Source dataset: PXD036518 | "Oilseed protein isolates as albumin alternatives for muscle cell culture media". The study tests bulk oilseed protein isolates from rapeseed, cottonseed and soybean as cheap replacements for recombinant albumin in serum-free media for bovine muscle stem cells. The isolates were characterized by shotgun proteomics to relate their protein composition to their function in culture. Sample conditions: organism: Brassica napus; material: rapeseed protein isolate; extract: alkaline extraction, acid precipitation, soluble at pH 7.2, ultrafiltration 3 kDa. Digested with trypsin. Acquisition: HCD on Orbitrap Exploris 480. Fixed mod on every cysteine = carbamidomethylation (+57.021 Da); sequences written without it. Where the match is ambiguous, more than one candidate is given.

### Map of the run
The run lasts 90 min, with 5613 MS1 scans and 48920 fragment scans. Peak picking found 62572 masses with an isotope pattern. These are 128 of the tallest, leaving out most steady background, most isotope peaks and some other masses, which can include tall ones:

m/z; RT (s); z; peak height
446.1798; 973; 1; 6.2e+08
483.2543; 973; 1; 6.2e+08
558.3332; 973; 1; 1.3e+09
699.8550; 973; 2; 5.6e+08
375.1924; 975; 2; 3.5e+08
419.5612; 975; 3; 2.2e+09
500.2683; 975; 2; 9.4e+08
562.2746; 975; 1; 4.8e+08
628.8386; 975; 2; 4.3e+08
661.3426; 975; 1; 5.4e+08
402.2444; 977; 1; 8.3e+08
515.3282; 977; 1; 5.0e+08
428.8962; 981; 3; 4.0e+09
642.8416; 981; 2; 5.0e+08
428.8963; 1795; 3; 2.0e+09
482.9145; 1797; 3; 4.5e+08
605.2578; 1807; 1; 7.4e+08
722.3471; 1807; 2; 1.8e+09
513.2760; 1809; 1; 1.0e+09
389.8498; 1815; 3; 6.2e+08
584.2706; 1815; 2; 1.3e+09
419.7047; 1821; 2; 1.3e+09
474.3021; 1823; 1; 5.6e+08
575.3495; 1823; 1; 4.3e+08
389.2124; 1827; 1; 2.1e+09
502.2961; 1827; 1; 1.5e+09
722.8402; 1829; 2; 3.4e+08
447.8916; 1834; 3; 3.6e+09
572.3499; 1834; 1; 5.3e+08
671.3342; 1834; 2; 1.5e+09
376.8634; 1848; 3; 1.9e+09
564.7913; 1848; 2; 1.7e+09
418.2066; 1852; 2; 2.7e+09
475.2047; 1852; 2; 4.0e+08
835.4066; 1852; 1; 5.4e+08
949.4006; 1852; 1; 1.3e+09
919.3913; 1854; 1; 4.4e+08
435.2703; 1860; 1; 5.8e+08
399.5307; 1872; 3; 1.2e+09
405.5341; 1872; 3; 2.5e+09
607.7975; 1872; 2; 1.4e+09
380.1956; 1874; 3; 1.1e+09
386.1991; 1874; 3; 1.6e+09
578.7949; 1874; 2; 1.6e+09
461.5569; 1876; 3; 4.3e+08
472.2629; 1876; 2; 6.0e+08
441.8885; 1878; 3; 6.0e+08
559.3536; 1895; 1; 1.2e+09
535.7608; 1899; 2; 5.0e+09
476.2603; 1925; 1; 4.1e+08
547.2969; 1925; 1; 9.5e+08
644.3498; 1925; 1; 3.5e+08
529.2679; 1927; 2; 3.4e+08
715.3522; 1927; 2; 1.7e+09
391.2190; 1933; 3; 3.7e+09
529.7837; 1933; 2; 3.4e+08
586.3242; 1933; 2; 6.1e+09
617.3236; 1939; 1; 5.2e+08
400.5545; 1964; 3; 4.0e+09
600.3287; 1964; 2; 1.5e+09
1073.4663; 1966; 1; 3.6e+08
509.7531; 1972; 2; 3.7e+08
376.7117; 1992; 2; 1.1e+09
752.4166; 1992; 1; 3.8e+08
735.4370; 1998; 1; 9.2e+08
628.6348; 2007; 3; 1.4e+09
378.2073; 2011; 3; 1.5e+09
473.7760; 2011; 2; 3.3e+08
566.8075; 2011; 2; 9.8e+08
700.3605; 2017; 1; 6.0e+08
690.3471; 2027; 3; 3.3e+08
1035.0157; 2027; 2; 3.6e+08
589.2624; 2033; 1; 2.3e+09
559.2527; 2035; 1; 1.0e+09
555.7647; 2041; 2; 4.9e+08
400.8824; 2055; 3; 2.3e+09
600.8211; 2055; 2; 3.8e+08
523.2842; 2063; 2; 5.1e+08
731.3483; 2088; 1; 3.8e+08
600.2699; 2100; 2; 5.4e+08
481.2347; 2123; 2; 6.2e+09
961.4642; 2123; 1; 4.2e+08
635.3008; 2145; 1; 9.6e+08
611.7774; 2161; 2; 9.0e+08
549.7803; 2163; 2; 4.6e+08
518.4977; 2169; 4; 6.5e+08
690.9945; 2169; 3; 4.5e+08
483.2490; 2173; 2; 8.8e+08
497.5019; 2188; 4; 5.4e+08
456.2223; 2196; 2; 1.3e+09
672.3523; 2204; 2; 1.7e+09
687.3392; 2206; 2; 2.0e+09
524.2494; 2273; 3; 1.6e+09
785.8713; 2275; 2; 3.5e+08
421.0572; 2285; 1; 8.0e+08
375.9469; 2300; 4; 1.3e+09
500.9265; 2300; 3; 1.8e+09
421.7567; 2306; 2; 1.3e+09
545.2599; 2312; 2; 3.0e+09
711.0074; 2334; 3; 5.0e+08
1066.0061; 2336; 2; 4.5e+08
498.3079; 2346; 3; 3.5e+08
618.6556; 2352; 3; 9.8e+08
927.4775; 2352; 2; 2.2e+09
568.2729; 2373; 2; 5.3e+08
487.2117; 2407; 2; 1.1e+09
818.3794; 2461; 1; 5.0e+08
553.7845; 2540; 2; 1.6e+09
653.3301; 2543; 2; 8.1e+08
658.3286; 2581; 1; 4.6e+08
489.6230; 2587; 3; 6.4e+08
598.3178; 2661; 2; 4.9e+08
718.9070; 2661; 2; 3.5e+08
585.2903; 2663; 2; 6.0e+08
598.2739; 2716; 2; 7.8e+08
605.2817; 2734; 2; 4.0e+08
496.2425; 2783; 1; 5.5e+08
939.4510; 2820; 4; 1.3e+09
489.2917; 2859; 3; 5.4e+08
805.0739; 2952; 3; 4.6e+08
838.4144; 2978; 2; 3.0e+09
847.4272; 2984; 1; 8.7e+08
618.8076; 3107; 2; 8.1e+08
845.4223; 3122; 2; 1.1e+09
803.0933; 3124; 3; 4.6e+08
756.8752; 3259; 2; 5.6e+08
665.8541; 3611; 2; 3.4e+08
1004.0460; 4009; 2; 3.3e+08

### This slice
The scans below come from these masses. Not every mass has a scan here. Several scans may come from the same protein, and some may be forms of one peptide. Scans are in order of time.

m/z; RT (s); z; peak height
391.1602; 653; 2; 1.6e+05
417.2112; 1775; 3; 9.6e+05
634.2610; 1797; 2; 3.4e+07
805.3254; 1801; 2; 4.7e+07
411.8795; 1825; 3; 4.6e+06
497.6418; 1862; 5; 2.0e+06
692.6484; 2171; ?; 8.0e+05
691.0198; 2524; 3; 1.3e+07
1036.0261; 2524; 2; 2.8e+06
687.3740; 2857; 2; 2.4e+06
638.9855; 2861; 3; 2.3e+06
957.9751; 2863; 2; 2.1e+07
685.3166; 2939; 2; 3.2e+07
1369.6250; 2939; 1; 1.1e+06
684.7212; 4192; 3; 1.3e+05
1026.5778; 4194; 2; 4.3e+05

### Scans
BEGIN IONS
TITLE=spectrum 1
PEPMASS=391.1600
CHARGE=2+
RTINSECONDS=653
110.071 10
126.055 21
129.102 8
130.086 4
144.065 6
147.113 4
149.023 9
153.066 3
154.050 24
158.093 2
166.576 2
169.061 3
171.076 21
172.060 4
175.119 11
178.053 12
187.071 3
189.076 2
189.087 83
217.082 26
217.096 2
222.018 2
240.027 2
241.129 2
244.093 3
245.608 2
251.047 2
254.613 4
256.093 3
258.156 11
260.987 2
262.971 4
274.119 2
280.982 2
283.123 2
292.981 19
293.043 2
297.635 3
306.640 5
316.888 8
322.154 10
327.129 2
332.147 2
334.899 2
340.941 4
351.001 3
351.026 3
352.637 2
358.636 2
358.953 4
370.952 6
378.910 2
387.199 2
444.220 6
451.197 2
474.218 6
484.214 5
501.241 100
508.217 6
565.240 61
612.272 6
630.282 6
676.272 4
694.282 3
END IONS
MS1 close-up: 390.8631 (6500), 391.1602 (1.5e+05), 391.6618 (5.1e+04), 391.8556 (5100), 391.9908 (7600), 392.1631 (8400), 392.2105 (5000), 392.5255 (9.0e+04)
Likeliest peptide: SEGGEM(+15.99)R [0.95]
Matched peaks: 158.093 is y1-NH3; 175.119 is y1; 189.087 is a2; 217.082 is b2; 244.093 is internal EGG; 245.608 is y4-H2O++; 254.613 is y4++; 256.093 is b3-H2O; 258.156 is y2-CH4SO; 274.119 is y5-H2O++; 283.123 is y5++; 322.154 is y2; 387.199 is y3-CH4SO; 444.220 is y4-CH4SO; 451.197 is y3; 501.241 is y5-CH4SO; 508.217 is y4; 565.240 is y5; 630.282 is y6-CH4SO; 676.272 is y6-H2O; 694.282 is y6

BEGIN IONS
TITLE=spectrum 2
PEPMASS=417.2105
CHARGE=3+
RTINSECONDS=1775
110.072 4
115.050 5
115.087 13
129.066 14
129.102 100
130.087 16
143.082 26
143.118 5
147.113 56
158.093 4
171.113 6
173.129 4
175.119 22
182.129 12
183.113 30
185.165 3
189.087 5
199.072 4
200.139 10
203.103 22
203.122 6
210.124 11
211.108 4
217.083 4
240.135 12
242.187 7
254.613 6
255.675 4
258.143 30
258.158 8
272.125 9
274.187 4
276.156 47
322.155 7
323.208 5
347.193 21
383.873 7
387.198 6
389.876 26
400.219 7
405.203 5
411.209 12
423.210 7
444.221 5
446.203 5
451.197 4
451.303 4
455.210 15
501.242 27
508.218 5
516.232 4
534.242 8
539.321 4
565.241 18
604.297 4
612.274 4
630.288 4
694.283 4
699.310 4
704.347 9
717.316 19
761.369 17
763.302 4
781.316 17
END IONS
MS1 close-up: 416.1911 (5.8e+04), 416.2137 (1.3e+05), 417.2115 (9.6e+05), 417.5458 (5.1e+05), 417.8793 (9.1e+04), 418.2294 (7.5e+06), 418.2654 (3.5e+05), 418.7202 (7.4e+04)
Relative to scan 1, this peptide measures about 468.30 Da heavier. Recurring here: scan 1's y1, y2, y3, y4, y4++, y5 and y6.
Likeliest peptide: QVIKSEGGEM(+15.99)R [0.99]
Matched peaks: 158.093 is y1-NH3; 175.119 is y1; 200.139 is a2; 210.124 is b2-H2O; 211.108 is b2-NH3; 254.613 is y4++; 258.158 is y2-CH4SO; 322.155 is y2; 323.208 is b3-H2O; 387.198 is y3-CH4SO; 400.219 is b8++; 411.209 is parent-H2O+++; 423.210 is y8-CH4SO++; 444.221 is y4-CH4SO; 446.203 is y8-H2O++; 451.197 is y3; 451.303 is b4-H2O; 455.210 is y8++; 501.242 is y5-CH4SO; 508.218 is y4; 539.321 is b5-NH3; 565.241 is y5; 630.288 is y6-CH4SO; 694.283 is y6; 717.316 is y7-CH4SO; 763.302 is y7-H2O; 781.316 is y7

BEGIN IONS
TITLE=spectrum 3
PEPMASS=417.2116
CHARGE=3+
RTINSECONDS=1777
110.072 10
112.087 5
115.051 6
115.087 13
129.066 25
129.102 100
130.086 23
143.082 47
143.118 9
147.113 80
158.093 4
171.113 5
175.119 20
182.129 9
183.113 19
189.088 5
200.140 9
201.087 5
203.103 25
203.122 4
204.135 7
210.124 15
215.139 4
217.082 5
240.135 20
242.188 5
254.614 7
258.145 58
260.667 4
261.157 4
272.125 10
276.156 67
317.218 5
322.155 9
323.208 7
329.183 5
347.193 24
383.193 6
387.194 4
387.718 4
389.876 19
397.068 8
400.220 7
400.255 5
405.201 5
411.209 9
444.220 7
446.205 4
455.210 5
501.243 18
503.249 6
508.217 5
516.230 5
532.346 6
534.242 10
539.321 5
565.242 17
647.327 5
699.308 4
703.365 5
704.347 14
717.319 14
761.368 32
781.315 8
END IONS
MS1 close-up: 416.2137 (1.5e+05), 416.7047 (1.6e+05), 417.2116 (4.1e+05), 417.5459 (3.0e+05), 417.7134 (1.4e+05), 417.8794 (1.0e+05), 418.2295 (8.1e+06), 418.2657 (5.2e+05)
Same precursor as scan 2 and at about the same time. The peaks in common include scan 2's b8++, y1, y2, y4, y4++, y5, y7 and y8++.
Likeliest peptide: QVIKSEGGEM(+15.99)R [0.90]
Matched peaks: 112.087 is imm(R-NH3); 158.093 is y1-NH3; 175.119 is y1; 200.140 is a2; 210.124 is b2-H2O; 254.614 is y4++; 322.155 is y2; 323.208 is b3-H2O; 400.220 is b8++; 411.209 is parent-H2O+++; 444.220 is y4-CH4SO; 446.205 is y8-H2O++; 455.210 is y8++; 501.243 is y5-CH4SO; 508.217 is y4; 539.321 is b5-NH3; 565.242 is y5; 717.319 is y7-CH4SO; 781.315 is y7
Probably co-isolated: AGGLEEEK/2 at m/z 416.71, with 129.066 is b2; 147.113 is y1; 276.156 is y2; 405.201 is y3; 534.242 is y4; 647.327 is y5; 704.347 is y6; 761.368 is y7

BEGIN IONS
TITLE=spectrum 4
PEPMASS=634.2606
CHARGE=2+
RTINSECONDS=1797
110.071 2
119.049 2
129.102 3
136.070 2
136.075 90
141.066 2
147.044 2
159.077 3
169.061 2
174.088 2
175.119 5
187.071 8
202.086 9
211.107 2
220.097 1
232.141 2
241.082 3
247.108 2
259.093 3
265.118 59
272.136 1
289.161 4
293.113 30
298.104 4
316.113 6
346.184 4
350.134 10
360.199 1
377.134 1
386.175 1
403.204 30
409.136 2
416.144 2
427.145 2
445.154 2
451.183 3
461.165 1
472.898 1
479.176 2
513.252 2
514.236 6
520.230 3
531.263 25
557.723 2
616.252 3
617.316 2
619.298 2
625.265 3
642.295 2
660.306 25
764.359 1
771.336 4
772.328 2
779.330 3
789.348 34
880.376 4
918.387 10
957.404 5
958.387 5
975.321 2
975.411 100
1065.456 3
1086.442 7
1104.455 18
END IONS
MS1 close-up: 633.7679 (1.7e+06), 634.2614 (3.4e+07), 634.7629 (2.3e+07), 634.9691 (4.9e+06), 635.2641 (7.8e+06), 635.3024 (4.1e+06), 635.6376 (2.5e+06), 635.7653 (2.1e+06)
Likeliest peptide: YEGEEEQGGGGR [0.99]
Matched peaks: 136.075 is imm(Y); 159.077 is internal EG-CO; 169.061 is internal EG-H2O; 175.119 is y1; 187.071 is internal EG; 232.141 is y2; 241.082 is internal EE-H2O; 259.093 is internal EE; 265.118 is a2; 272.136 is y3-NH3; 289.161 is y3; 293.113 is b2; 298.104 is internal EGE-H2O; 316.113 is internal EGE; 346.184 is y4; 350.134 is b3; 386.175 is y5-NH3; 403.204 is y5; 445.154 is internal EGEE; 451.183 is y9-NH3++; 461.165 is b4-H2O; 479.176 is b4; 514.236 is y6-NH3; 531.263 is y6; 642.295 is y7-H2O; 660.306 is y7; 771.336 is y8-H2O; 772.328 is y8-NH3; 789.348 is y8; 918.387 is y9; 957.404 is y10-H2O; 958.387 is y10-NH3; 975.411 is y10; 1086.442 is y11-H2O; 1104.455 is y11

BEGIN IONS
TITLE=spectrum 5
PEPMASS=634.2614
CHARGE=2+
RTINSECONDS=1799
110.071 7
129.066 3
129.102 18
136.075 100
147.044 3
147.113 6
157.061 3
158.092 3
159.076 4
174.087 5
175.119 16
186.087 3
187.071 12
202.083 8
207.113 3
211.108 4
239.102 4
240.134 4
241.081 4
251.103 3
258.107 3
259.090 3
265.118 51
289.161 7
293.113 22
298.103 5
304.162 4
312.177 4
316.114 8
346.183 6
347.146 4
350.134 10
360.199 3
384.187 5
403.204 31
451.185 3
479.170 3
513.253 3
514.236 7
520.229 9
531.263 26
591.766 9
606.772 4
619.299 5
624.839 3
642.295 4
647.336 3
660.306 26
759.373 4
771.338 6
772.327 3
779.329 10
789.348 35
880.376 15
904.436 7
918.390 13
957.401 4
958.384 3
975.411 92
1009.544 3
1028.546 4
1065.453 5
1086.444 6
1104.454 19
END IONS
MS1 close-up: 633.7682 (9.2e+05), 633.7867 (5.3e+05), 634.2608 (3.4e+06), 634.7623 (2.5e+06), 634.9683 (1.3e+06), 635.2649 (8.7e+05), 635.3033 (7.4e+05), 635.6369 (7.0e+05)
The same precursor as scan 4 and at about the same time. Recurring here: that scan's y4, y5, y6, y7, y8, y9, y10 and y11.
Likeliest peptide: YEGEEEQGGGGR [0.99]
Matched peaks: 136.075 is imm(Y); 158.092 is y1-NH3; 159.076 is internal EG-CO; 175.119 is y1; 186.087 is internal QG; 187.071 is internal EG; 258.107 is internal EQ; 265.118 is a2; 289.161 is y3; 293.113 is b2; 298.103 is internal EGE-H2O; 316.114 is internal EGE; 346.183 is y4; 350.134 is b3; 403.204 is y5; 451.185 is y9-NH3++; 514.236 is y6-NH3; 531.263 is y6; 642.295 is y7-H2O; 660.306 is y7; 771.338 is y8-H2O; 772.327 is y8-NH3; 789.348 is y8; 918.390 is y9; 957.401 is y10-H2O; 958.384 is y10-NH3; 975.411 is y10; 1086.444 is y11-H2O; 1104.454 is y11

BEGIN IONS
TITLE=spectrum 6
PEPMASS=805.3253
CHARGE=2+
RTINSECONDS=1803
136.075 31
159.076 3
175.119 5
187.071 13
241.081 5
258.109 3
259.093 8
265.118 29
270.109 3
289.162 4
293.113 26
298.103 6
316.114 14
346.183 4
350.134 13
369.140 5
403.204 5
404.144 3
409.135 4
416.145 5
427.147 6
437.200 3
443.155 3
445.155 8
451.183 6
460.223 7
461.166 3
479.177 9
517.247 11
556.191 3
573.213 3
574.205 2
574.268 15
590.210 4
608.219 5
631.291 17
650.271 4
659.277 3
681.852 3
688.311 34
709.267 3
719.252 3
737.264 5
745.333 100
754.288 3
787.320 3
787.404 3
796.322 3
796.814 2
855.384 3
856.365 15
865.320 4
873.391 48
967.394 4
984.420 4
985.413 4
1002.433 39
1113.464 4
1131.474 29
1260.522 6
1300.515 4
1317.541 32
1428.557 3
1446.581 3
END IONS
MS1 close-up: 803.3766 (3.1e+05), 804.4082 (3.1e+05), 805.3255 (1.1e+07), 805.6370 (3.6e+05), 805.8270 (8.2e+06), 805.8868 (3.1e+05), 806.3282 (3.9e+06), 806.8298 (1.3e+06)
Likeliest peptide: YEGEEEQGGGGGGGGGGR [0.99]
Matched peaks: 136.075 is imm(Y); 159.076 is internal EG-CO; 175.119 is y1; 187.071 is internal EG; 241.081 is internal EE-H2O; 258.109 is internal EQ; 259.093 is internal EE; 265.118 is a2; 289.162 is y3; 293.113 is b2; 298.103 is internal EGE-H2O; 316.114 is internal EGE; 346.183 is y4; 350.134 is b3; 403.204 is y5; 437.200 is y12++; 445.155 is internal EGEE; 451.183 is a4; 460.223 is y6; 461.166 is b4-H2O; 479.177 is b4; 517.247 is y7; 574.268 is y8; 590.210 is b5-H2O; 608.219 is b5; 631.291 is y9; 650.271 is y16-H2O++; 659.277 is y16++; 688.311 is y10; 709.267 is a6; 719.252 is b6-H2O; 737.264 is b6; 745.333 is y11; 796.322 is parent-H2O++; 796.814 is parent-NH3++; 856.365 is y12-NH3; 865.320 is b7; 873.391 is y12; 984.420 is y13-H2O; 985.413 is y13-NH3; 1002.433 is y13; 1113.464 is y14-H2O; 1131.474 is y14; 1260.522 is y15; 1300.515 is y16-NH3; 1317.541 is y16; 1446.581 is y17

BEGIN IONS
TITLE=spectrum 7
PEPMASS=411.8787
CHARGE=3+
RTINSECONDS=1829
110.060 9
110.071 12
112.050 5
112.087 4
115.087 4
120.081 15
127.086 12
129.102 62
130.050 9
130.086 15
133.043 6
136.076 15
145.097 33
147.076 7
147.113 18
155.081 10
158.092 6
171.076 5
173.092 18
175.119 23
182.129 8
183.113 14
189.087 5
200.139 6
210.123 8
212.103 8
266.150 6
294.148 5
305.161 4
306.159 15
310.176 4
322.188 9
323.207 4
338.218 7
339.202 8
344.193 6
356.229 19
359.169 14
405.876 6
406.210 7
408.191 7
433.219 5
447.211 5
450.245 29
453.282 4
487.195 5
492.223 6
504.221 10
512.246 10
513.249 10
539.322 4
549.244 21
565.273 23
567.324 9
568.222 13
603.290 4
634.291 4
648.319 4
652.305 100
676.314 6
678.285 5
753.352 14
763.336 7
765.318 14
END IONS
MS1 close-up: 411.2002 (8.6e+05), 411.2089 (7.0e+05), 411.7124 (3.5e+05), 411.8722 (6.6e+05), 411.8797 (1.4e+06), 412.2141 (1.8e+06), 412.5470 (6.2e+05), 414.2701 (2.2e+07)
Compared with scan 2, this peptide measures about 16.00 Da lighter. The peaks in common include scan 2's y1. Moved by the same mass: that scan's y2 to 306.159, y4 to 492.223, y5 to 549.244, y6 to 678.285, y7 to 765.318.
Likeliest peptide: QVIKSEGGEMR [0.99]
Matched peaks: 112.087 is imm(R-NH3); 158.092 is y1-NH3; 175.119 is y1; 200.139 is a2; 210.123 is b2-H2O; 306.159 is y2; 323.207 is b3-H2O; 405.876 is parent-H2O+++; 406.210 is parent-H2O+++ isotope; 447.211 is y8++; 492.223 is y4; 539.322 is b5-NH3; 549.244 is y5; 678.285 is y6; 765.318 is y7

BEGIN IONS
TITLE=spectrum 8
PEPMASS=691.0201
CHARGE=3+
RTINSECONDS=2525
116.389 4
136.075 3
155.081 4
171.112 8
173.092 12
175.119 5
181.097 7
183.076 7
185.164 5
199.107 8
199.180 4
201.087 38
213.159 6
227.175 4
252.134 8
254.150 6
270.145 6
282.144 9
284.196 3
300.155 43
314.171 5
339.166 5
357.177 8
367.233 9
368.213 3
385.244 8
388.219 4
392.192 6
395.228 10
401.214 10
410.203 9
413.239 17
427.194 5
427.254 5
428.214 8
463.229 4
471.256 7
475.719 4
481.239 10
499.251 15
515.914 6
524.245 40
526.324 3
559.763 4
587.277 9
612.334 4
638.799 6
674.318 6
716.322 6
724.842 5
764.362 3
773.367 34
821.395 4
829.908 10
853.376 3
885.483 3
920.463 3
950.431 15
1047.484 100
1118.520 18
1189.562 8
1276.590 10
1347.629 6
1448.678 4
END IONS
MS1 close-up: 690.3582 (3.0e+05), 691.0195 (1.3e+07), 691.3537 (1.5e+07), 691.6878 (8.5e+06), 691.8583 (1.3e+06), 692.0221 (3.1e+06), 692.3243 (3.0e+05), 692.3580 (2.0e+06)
Likeliest peptide: EAVILPTASAAPPHEGEPER [0.99]
Matched peaks: 171.112 is internal AV; 173.092 is a2; 175.119 is y1; 181.097 is internal PT-H2O; 183.076 is b2-H2O; 185.164 is internal VI-CO; 199.107 is internal PT; 199.180 is internal IL-CO; 201.087 is b2; 213.159 is internal VI; 227.175 is internal IL; 252.134 is internal PTA-H2O; 270.145 is internal PTA; 282.144 is b3-H2O; 284.196 is internal AVI; 300.155 is b3; 357.177 is internal PTAS; 385.244 is a4; 395.228 is b4-H2O; 401.214 is y3; 413.239 is b4; 427.194 is y7++; 428.214 is internal PTASA; 475.719 is y8++; 499.251 is internal PTASAA; 524.245 is y9++; 526.324 is b5; 559.763 is y10++; 587.277 is y5; 638.799 is y12++; 674.318 is y13++; 716.322 is y6; 724.842 is y14++; 764.362 is y15-H2O++; 773.367 is y15++; 821.395 is y16-NH3++; 829.908 is y16++; 853.376 is y7; 950.431 is y8; 1047.484 is y9; 1118.520 is y10; 1189.562 is y11; 1276.590 is y12; 1347.629 is y13; 1448.678 is y14

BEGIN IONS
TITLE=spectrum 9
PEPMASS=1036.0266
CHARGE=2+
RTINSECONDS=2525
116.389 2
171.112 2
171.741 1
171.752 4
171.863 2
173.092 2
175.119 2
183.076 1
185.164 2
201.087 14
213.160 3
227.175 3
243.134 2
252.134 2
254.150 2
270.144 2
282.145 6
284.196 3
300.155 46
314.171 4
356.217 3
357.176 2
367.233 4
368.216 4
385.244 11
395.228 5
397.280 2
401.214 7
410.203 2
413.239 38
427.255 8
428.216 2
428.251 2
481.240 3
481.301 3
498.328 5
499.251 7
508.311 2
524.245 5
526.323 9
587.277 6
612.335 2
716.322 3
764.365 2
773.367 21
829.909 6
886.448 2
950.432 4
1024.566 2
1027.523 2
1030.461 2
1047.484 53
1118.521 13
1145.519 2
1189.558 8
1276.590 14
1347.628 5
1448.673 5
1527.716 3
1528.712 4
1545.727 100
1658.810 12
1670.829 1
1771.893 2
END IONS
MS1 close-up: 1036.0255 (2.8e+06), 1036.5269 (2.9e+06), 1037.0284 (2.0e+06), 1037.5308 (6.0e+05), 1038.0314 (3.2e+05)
The same neutral mass as scan 8, in a different charge state and at about the same time. Shared peaks include scan 8's y9, y10, y11, y12, y13, y14, y15++ and y16++.
Likeliest peptide: EAVILPTASAAPPHEGEPER [0.99]
Matched peaks: 171.112 is internal AV; 173.092 is a2; 175.119 is y1; 183.076 is b2-H2O; 185.164 is internal VI-CO; 201.087 is b2; 213.160 is internal VI; 227.175 is internal IL; 252.134 is internal PTA-H2O; 270.144 is internal PTA; 282.145 is b3-H2O; 284.196 is internal AVI; 300.155 is b3; 357.176 is internal PTAS; 385.244 is a4; 395.228 is b4-H2O; 397.280 is internal AVIL; 401.214 is y3; 413.239 is b4; 428.216 is internal PTASA; 498.328 is a5; 499.251 is internal PTASAA; 508.311 is b5-H2O; 526.323 is b5; 587.277 is y5; 716.322 is y6; 764.365 is y15-H2O++; 773.367 is y15++; 829.909 is y16++; 886.448 is y17++; 950.432 is y8; 1024.566 is b11; 1030.461 is y9-NH3; 1047.484 is y9; 1118.521 is y10; 1189.558 is y11; 1276.590 is y12; 1347.628 is y13; 1448.673 is y14; 1527.716 is y15-H2O; 1528.712 is y15-NH3; 1545.727 is y15; 1658.810 is y16; 1670.829 is b17; 1771.893 is y17

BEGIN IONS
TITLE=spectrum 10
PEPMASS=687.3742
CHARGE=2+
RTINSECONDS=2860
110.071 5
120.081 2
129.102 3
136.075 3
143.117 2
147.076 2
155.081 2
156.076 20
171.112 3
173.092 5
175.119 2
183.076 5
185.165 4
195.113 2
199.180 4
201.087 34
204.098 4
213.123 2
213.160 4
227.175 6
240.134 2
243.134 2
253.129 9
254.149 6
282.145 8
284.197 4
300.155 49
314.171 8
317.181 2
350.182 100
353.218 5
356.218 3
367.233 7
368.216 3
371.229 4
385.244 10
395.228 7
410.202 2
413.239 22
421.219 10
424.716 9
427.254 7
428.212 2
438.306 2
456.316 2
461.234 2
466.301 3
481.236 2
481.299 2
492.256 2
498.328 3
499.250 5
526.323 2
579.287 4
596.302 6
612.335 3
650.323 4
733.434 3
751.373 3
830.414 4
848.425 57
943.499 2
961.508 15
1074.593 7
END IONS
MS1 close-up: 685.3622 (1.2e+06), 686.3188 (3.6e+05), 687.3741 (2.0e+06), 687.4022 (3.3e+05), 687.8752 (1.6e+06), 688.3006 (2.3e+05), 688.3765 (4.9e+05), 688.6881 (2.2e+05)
Compared with scan 8, this peptide measures about 697.30 Da lighter. The peaks in common include that scan's b2, b3, b4 and b5. Moved by the same mass: scan 8's y7 to 156.076 (y1 here), y8 to 253.129 (y2 here), y9 to 350.182 (y3 here), y10 to 421.219 (y4 here), y11 to 492.256 (y5 here).
Likeliest peptide: EAVILPTASAAPPH [0.99]
Matched peaks: 110.071 is imm(H); 143.117 is internal AV-CO; 156.076 is y1; 171.112 is internal AV; 173.092 is a2; 183.076 is b2-H2O; 185.165 is internal VI-CO; 195.113 is internal PP; 199.180 is internal IL-CO; 201.087 is b2; 213.160 is internal VI; 227.175 is internal IL; 240.134 is internal AAP; 253.129 is y2; 282.145 is b3-H2O; 284.197 is internal AVI; 300.155 is b3; 350.182 is y3; 385.244 is a4; 395.228 is b4-H2O; 413.239 is b4; 421.219 is y4; 424.716 is y9++; 428.212 is internal PTASA; 492.256 is y5; 498.328 is a5; 499.250 is internal PTASAA; 526.323 is b5; 579.287 is y6; 650.323 is y7; 751.373 is y8; 830.414 is y9-H2O; 848.425 is y9; 943.499 is y10-H2O; 961.508 is y10; 1074.593 is y11

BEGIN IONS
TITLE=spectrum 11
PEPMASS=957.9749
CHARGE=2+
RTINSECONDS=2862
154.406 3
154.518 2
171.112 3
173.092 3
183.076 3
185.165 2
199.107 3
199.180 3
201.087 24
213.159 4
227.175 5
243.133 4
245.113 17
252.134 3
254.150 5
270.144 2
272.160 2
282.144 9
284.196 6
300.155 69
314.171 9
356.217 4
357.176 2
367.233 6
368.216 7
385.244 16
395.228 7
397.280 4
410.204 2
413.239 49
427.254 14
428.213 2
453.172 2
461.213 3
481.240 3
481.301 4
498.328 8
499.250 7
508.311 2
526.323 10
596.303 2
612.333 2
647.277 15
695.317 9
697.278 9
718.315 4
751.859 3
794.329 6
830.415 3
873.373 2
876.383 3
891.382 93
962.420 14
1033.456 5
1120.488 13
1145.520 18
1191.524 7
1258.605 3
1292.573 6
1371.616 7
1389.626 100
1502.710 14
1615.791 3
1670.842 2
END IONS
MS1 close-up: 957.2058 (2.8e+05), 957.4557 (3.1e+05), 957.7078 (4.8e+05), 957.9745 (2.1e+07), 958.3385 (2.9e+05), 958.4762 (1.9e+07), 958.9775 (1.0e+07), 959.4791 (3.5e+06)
Relative to scan 8, this peptide measures about 156.10 Da lighter. Recurring here: scan 8's b2, b3, b4 and b5. Shifted by that mass: scan 8's y3 to 245.113 (y2 here), y7 to 697.278 (y6 here), y8 to 794.329 (y7 here), y9 to 891.382 (y8 here), y10 to 962.420 (y9 here).
Likeliest peptide: EAVILPTASAAPPHEGEPE [0.99]
Matched peaks: 171.112 is internal AV; 173.092 is a2; 183.076 is b2-H2O; 185.165 is internal VI-CO; 199.107 is internal PT; 199.180 is internal IL-CO; 201.087 is b2; 213.159 is internal VI; 227.175 is internal IL; 245.113 is y2; 252.134 is internal PTA-H2O; 270.144 is internal PTA; 272.160 is a3; 282.144 is b3-H2O; 284.196 is internal AVI; 300.155 is b3; 357.176 is internal PTAS; 385.244 is a4; 395.228 is b4-H2O; 397.280 is internal AVIL; 413.239 is b4; 428.213 is internal PTASA; 453.172 is internal HEGE; 461.213 is internal PPHE; 498.328 is a5; 499.250 is internal PTASAA; 508.311 is b5-H2O; 526.323 is b5; 647.277 is internal PPHEGE; 695.317 is y14++; 697.278 is y6; 751.859 is y15++; 794.329 is y7; 873.373 is y8-H2O; 891.382 is y8; 962.420 is y9; 1033.456 is y10; 1120.488 is y11; 1191.524 is y12; 1292.573 is y13; 1371.616 is y14-H2O; 1389.626 is y14; 1502.710 is y15; 1615.791 is y16; 1670.842 is b17

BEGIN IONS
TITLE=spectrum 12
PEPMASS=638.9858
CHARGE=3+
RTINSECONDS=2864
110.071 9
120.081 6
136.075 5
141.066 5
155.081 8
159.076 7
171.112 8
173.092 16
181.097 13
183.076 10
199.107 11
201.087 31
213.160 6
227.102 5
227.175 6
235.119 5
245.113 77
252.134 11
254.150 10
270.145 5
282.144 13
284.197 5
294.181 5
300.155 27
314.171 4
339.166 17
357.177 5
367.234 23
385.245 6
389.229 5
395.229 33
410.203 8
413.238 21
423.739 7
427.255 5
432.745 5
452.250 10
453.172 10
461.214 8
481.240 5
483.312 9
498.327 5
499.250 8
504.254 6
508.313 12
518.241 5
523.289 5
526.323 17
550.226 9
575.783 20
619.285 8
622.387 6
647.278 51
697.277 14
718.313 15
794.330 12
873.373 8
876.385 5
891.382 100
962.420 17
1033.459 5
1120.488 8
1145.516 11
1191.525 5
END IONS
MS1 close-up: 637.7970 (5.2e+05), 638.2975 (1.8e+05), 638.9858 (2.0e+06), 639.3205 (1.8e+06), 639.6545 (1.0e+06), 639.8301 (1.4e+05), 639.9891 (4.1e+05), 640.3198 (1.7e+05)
The same neutral mass as scan 11, at another charge and at about the same time. Shared peaks include scan 11's y2, y6, y7, y8, y9, y10, y11 and y12.
Likeliest peptide: EAVILPTASAAPPHEGEPE [0.99]
Matched peaks: 110.071 is imm(H); 141.066 is internal AS-H2O; 159.076 is internal AS; 171.112 is internal AV; 173.092 is a2; 181.097 is internal PT-H2O; 183.076 is b2-H2O; 199.107 is internal PT; 201.087 is b2; 213.160 is internal VI; 227.102 is y2-H2O; 227.175 is internal IL; 235.119 is internal PH; 245.113 is y2; 252.134 is internal PTA-H2O; 270.145 is internal PTA; 282.144 is b3-H2O; 284.197 is internal AVI; 300.155 is b3; 357.177 is internal PTAS; 385.245 is a4; 395.229 is b4-H2O; 413.238 is b4; 453.172 is internal HEGE; 461.214 is internal PPHE; 498.327 is a5; 499.250 is internal PTASAA; 508.313 is b5-H2O; 526.323 is b5; 550.226 is internal PHEGE; 647.278 is internal PPHEGE; 697.277 is y6; 794.330 is y7; 873.373 is y8-H2O; 891.382 is y8; 962.420 is y9; 1033.459 is y10; 1120.488 is y11; 1191.525 is y12

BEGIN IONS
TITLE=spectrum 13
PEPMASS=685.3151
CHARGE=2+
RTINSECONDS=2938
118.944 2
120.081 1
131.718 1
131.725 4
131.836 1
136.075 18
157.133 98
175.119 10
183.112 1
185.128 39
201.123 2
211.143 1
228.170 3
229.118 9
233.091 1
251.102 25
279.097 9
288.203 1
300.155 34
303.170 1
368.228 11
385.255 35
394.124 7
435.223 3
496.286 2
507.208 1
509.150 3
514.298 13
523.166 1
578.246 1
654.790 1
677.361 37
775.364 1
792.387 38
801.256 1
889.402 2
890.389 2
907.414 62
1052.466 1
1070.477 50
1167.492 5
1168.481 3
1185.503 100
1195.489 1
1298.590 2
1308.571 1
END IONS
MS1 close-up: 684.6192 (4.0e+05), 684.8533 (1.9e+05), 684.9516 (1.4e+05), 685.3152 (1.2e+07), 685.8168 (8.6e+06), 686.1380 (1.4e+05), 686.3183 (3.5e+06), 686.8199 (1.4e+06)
Likeliest peptide: ALDYDDYEPLR [0.99]
Matched peaks: 136.075 is imm(Y); 157.133 is a2; 175.119 is y1; 185.128 is b2; 201.123 is internal LD-CO; 211.143 is internal PL; 229.118 is internal LD; 251.102 is internal DY-CO; 279.097 is internal DY; 288.203 is y2; 300.155 is b3; 368.228 is y3-NH3; 385.255 is y3; 394.124 is internal DYD; 496.286 is y4-H2O; 507.208 is internal LDYD; 509.150 is internal DYDD; 514.298 is y4; 523.166 is internal DDYE; 578.246 is b5; 677.361 is y5; 775.364 is y6-NH3; 792.387 is y6; 889.402 is y7-H2O; 890.389 is y7-NH3; 907.414 is y7; 1052.466 is y8-H2O; 1070.477 is y8; 1167.492 is y9-H2O; 1168.481 is y9-NH3; 1185.503 is y9; 1298.590 is y10

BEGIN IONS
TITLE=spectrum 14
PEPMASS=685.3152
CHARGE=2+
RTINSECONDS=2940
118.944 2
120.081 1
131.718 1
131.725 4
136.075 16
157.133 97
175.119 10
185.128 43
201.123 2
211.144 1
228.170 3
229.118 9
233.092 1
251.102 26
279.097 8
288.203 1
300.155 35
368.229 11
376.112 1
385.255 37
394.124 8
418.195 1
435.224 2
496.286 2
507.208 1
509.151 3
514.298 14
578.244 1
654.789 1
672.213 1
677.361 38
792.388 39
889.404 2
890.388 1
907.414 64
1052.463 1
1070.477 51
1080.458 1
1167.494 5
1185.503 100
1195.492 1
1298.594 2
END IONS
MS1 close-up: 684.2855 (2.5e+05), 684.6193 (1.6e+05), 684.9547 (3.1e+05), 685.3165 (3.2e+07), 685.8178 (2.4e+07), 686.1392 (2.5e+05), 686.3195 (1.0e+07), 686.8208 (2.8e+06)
The same precursor as scan 13 and at about the same time. The peaks in common include scan 13's y3, y4, y5, y6, y7, y8, y9 and y10.
Likeliest peptide: ALDYDDYEPLR [0.99]
Matched peaks: 136.075 is imm(Y); 157.133 is a2; 175.119 is y1; 185.128 is b2; 201.123 is internal LD-CO; 211.144 is internal PL; 229.118 is internal LD; 251.102 is internal DY-CO; 279.097 is internal DY; 288.203 is y2; 300.155 is b3; 368.229 is y3-NH3; 385.255 is y3; 394.124 is internal DYD; 496.286 is y4-H2O; 507.208 is internal LDYD; 509.151 is internal DYDD; 514.298 is y4; 578.244 is b5; 677.361 is y5; 792.388 is y6; 889.404 is y7-H2O; 890.388 is y7-NH3; 907.414 is y7; 1052.463 is y8-H2O; 1070.477 is y8; 1167.494 is y9-H2O; 1185.503 is y9; 1298.594 is y10

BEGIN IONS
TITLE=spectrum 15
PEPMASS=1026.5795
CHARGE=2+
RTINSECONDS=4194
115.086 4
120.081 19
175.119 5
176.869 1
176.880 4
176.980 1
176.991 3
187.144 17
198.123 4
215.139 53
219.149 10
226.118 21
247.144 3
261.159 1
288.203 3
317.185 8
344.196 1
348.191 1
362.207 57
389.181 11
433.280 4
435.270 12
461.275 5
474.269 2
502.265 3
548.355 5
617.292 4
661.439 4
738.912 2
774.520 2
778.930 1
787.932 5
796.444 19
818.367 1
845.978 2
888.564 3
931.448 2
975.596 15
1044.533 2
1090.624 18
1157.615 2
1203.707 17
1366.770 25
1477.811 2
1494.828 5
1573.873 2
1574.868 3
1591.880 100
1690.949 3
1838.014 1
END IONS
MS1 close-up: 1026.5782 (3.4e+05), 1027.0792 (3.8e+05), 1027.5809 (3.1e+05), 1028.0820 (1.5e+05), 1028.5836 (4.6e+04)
Likeliest peptide: TLFVPQYLDSNLLIFIR [0.99]
Matched peaks: 120.081 is imm(F); 175.119 is y1; 187.144 is a2; 198.123 is internal PQ-CO; 215.139 is b2; 219.149 is internal FV-CO; 226.118 is internal PQ; 247.144 is internal FV; 261.159 is internal LF; 288.203 is y2; 344.196 is b3-H2O; 362.207 is b3; 389.181 is internal PQY; 433.280 is a4; 435.270 is y3; 461.275 is b4; 502.265 is internal PQYL; 548.355 is y4; 617.292 is internal PQYLD; 661.439 is y5; 738.912 is y12-H2O++; 774.520 is y6; 787.932 is y13-NH3++; 796.444 is y13++; 845.978 is y14++; 888.564 is y7; 975.596 is y8; 1090.624 is y9; 1203.707 is y10; 1366.770 is y11; 1477.811 is y12-NH3; 1494.828 is y12; 1573.873 is y13-H2O; 1574.868 is y13-NH3; 1591.880 is y13; 1690.949 is y14; 1838.014 is y15

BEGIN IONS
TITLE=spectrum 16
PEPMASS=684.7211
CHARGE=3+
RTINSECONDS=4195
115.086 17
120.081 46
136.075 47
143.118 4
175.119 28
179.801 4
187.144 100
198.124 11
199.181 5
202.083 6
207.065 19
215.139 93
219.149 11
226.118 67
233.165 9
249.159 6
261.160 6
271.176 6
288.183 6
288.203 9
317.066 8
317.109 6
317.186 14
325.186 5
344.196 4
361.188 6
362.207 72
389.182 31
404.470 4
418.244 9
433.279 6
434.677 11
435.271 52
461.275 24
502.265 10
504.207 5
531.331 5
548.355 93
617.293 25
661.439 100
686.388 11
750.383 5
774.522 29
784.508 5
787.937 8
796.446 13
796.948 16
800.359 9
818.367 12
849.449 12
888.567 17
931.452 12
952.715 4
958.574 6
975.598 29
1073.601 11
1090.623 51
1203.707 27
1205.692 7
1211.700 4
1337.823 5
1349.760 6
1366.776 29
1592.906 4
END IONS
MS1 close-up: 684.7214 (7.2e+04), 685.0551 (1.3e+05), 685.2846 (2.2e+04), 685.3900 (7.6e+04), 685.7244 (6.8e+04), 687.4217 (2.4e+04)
Same neutral mass as scan 15, at another charge and at about the same time. Shared peaks include that scan's y5, y6, y7, y8, y9, y10, y11 and y13++.
Likeliest peptide: TLFVPQYLDSNLLIFIR [0.99]
Matched peaks: 120.081 is imm(F); 136.075 is imm(Y); 175.119 is y1; 187.144 is a2; 198.124 is internal PQ-CO; 202.083 is internal SN; 215.139 is b2; 226.118 is internal PQ; 233.165 is internal LF-CO; 261.160 is internal LF; 271.176 is y2-NH3; 288.203 is y2; 317.109 is internal DSN; 325.186 is internal VPQ; 344.196 is b3-H2O; 362.207 is b3; 389.182 is internal PQY; 418.244 is y3-NH3; 433.279 is a4; 435.271 is y3; 461.275 is b4; 502.265 is internal PQYL; 531.331 is y4-NH3; 548.355 is y4; 617.293 is internal PQYLD; 661.439 is y5; 686.388 is b6; 774.522 is y6; 787.937 is y13-NH3++; 796.446 is y13++; 796.948 is y13++ isotope; 849.449 is b7; 888.567 is y7; 958.574 is y8-NH3; 975.598 is y8; 1073.601 is y9-NH3; 1090.623 is y9; 1203.707 is y10; 1366.776 is y11

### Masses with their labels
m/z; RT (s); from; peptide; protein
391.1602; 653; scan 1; SEGGEM(+15.99)R; BnaC04g15710D protein (A0A078FTS7)
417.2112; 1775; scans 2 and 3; QVIKSEGGEM(+15.99)R; BnaC04g15710D protein (A0A078FTS7)
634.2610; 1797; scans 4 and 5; YEGEEEQGGGGR; a variant or close relative of BnaC04g15710D protein (A0A078FTS7)
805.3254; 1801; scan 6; YEGEEEQGGGGGGGGGGR; BnaC04g15710D protein (A0A078FTS7)
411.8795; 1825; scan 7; QVIKSEGGEMR; BnaC04g15710D protein (A0A078FTS7)
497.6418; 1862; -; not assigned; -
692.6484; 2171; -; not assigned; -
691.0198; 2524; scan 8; EAVILPTASAAPPHEGEPER; a variant or close relative of BnaC04g15710D protein (A0A078FTS7)
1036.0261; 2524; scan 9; EAVILPTASAAPPHEGEPER; a variant or close relative of BnaC04g15710D protein (A0A078FTS7)
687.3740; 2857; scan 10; EAVILPTASAAPPH; a variant or close relative of BnaC04g15710D protein (A0A078FTS7)
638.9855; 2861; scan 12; EAVILPTASAAPPHEGEPE; a variant or close relative of BnaC04g15710D protein (A0A078FTS7)
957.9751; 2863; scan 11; EAVILPTASAAPPHEGEPE; a variant or close relative of BnaC04g15710D protein (A0A078FTS7)
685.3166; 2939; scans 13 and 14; ALDYDDYEPLR; a variant or close relative of BnaC04g15710D protein (A0A078FTS7)
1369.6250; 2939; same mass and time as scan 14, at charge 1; ALDYDDYEPLR; a variant or close relative of BnaC04g15710D protein (A0A078FTS7)
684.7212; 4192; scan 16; TLFVPQYLDSNLLIFIR; a variant or close relative of BnaC04g15710D protein (A0A078FTS7)
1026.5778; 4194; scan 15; TLFVPQYLDSNLLIFIR; a variant or close relative of BnaC04g15710D protein (A0A078FTS7)

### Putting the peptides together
- Scans 1, 2, 3, 4, 5, 6, 7, 8, 9, 10, 11, 12, 13, 14, 15 and 16: 9 peptides of BnaC04g15710D protein (BnaC04g15710D, A0A078FTS7) or of its close relatives.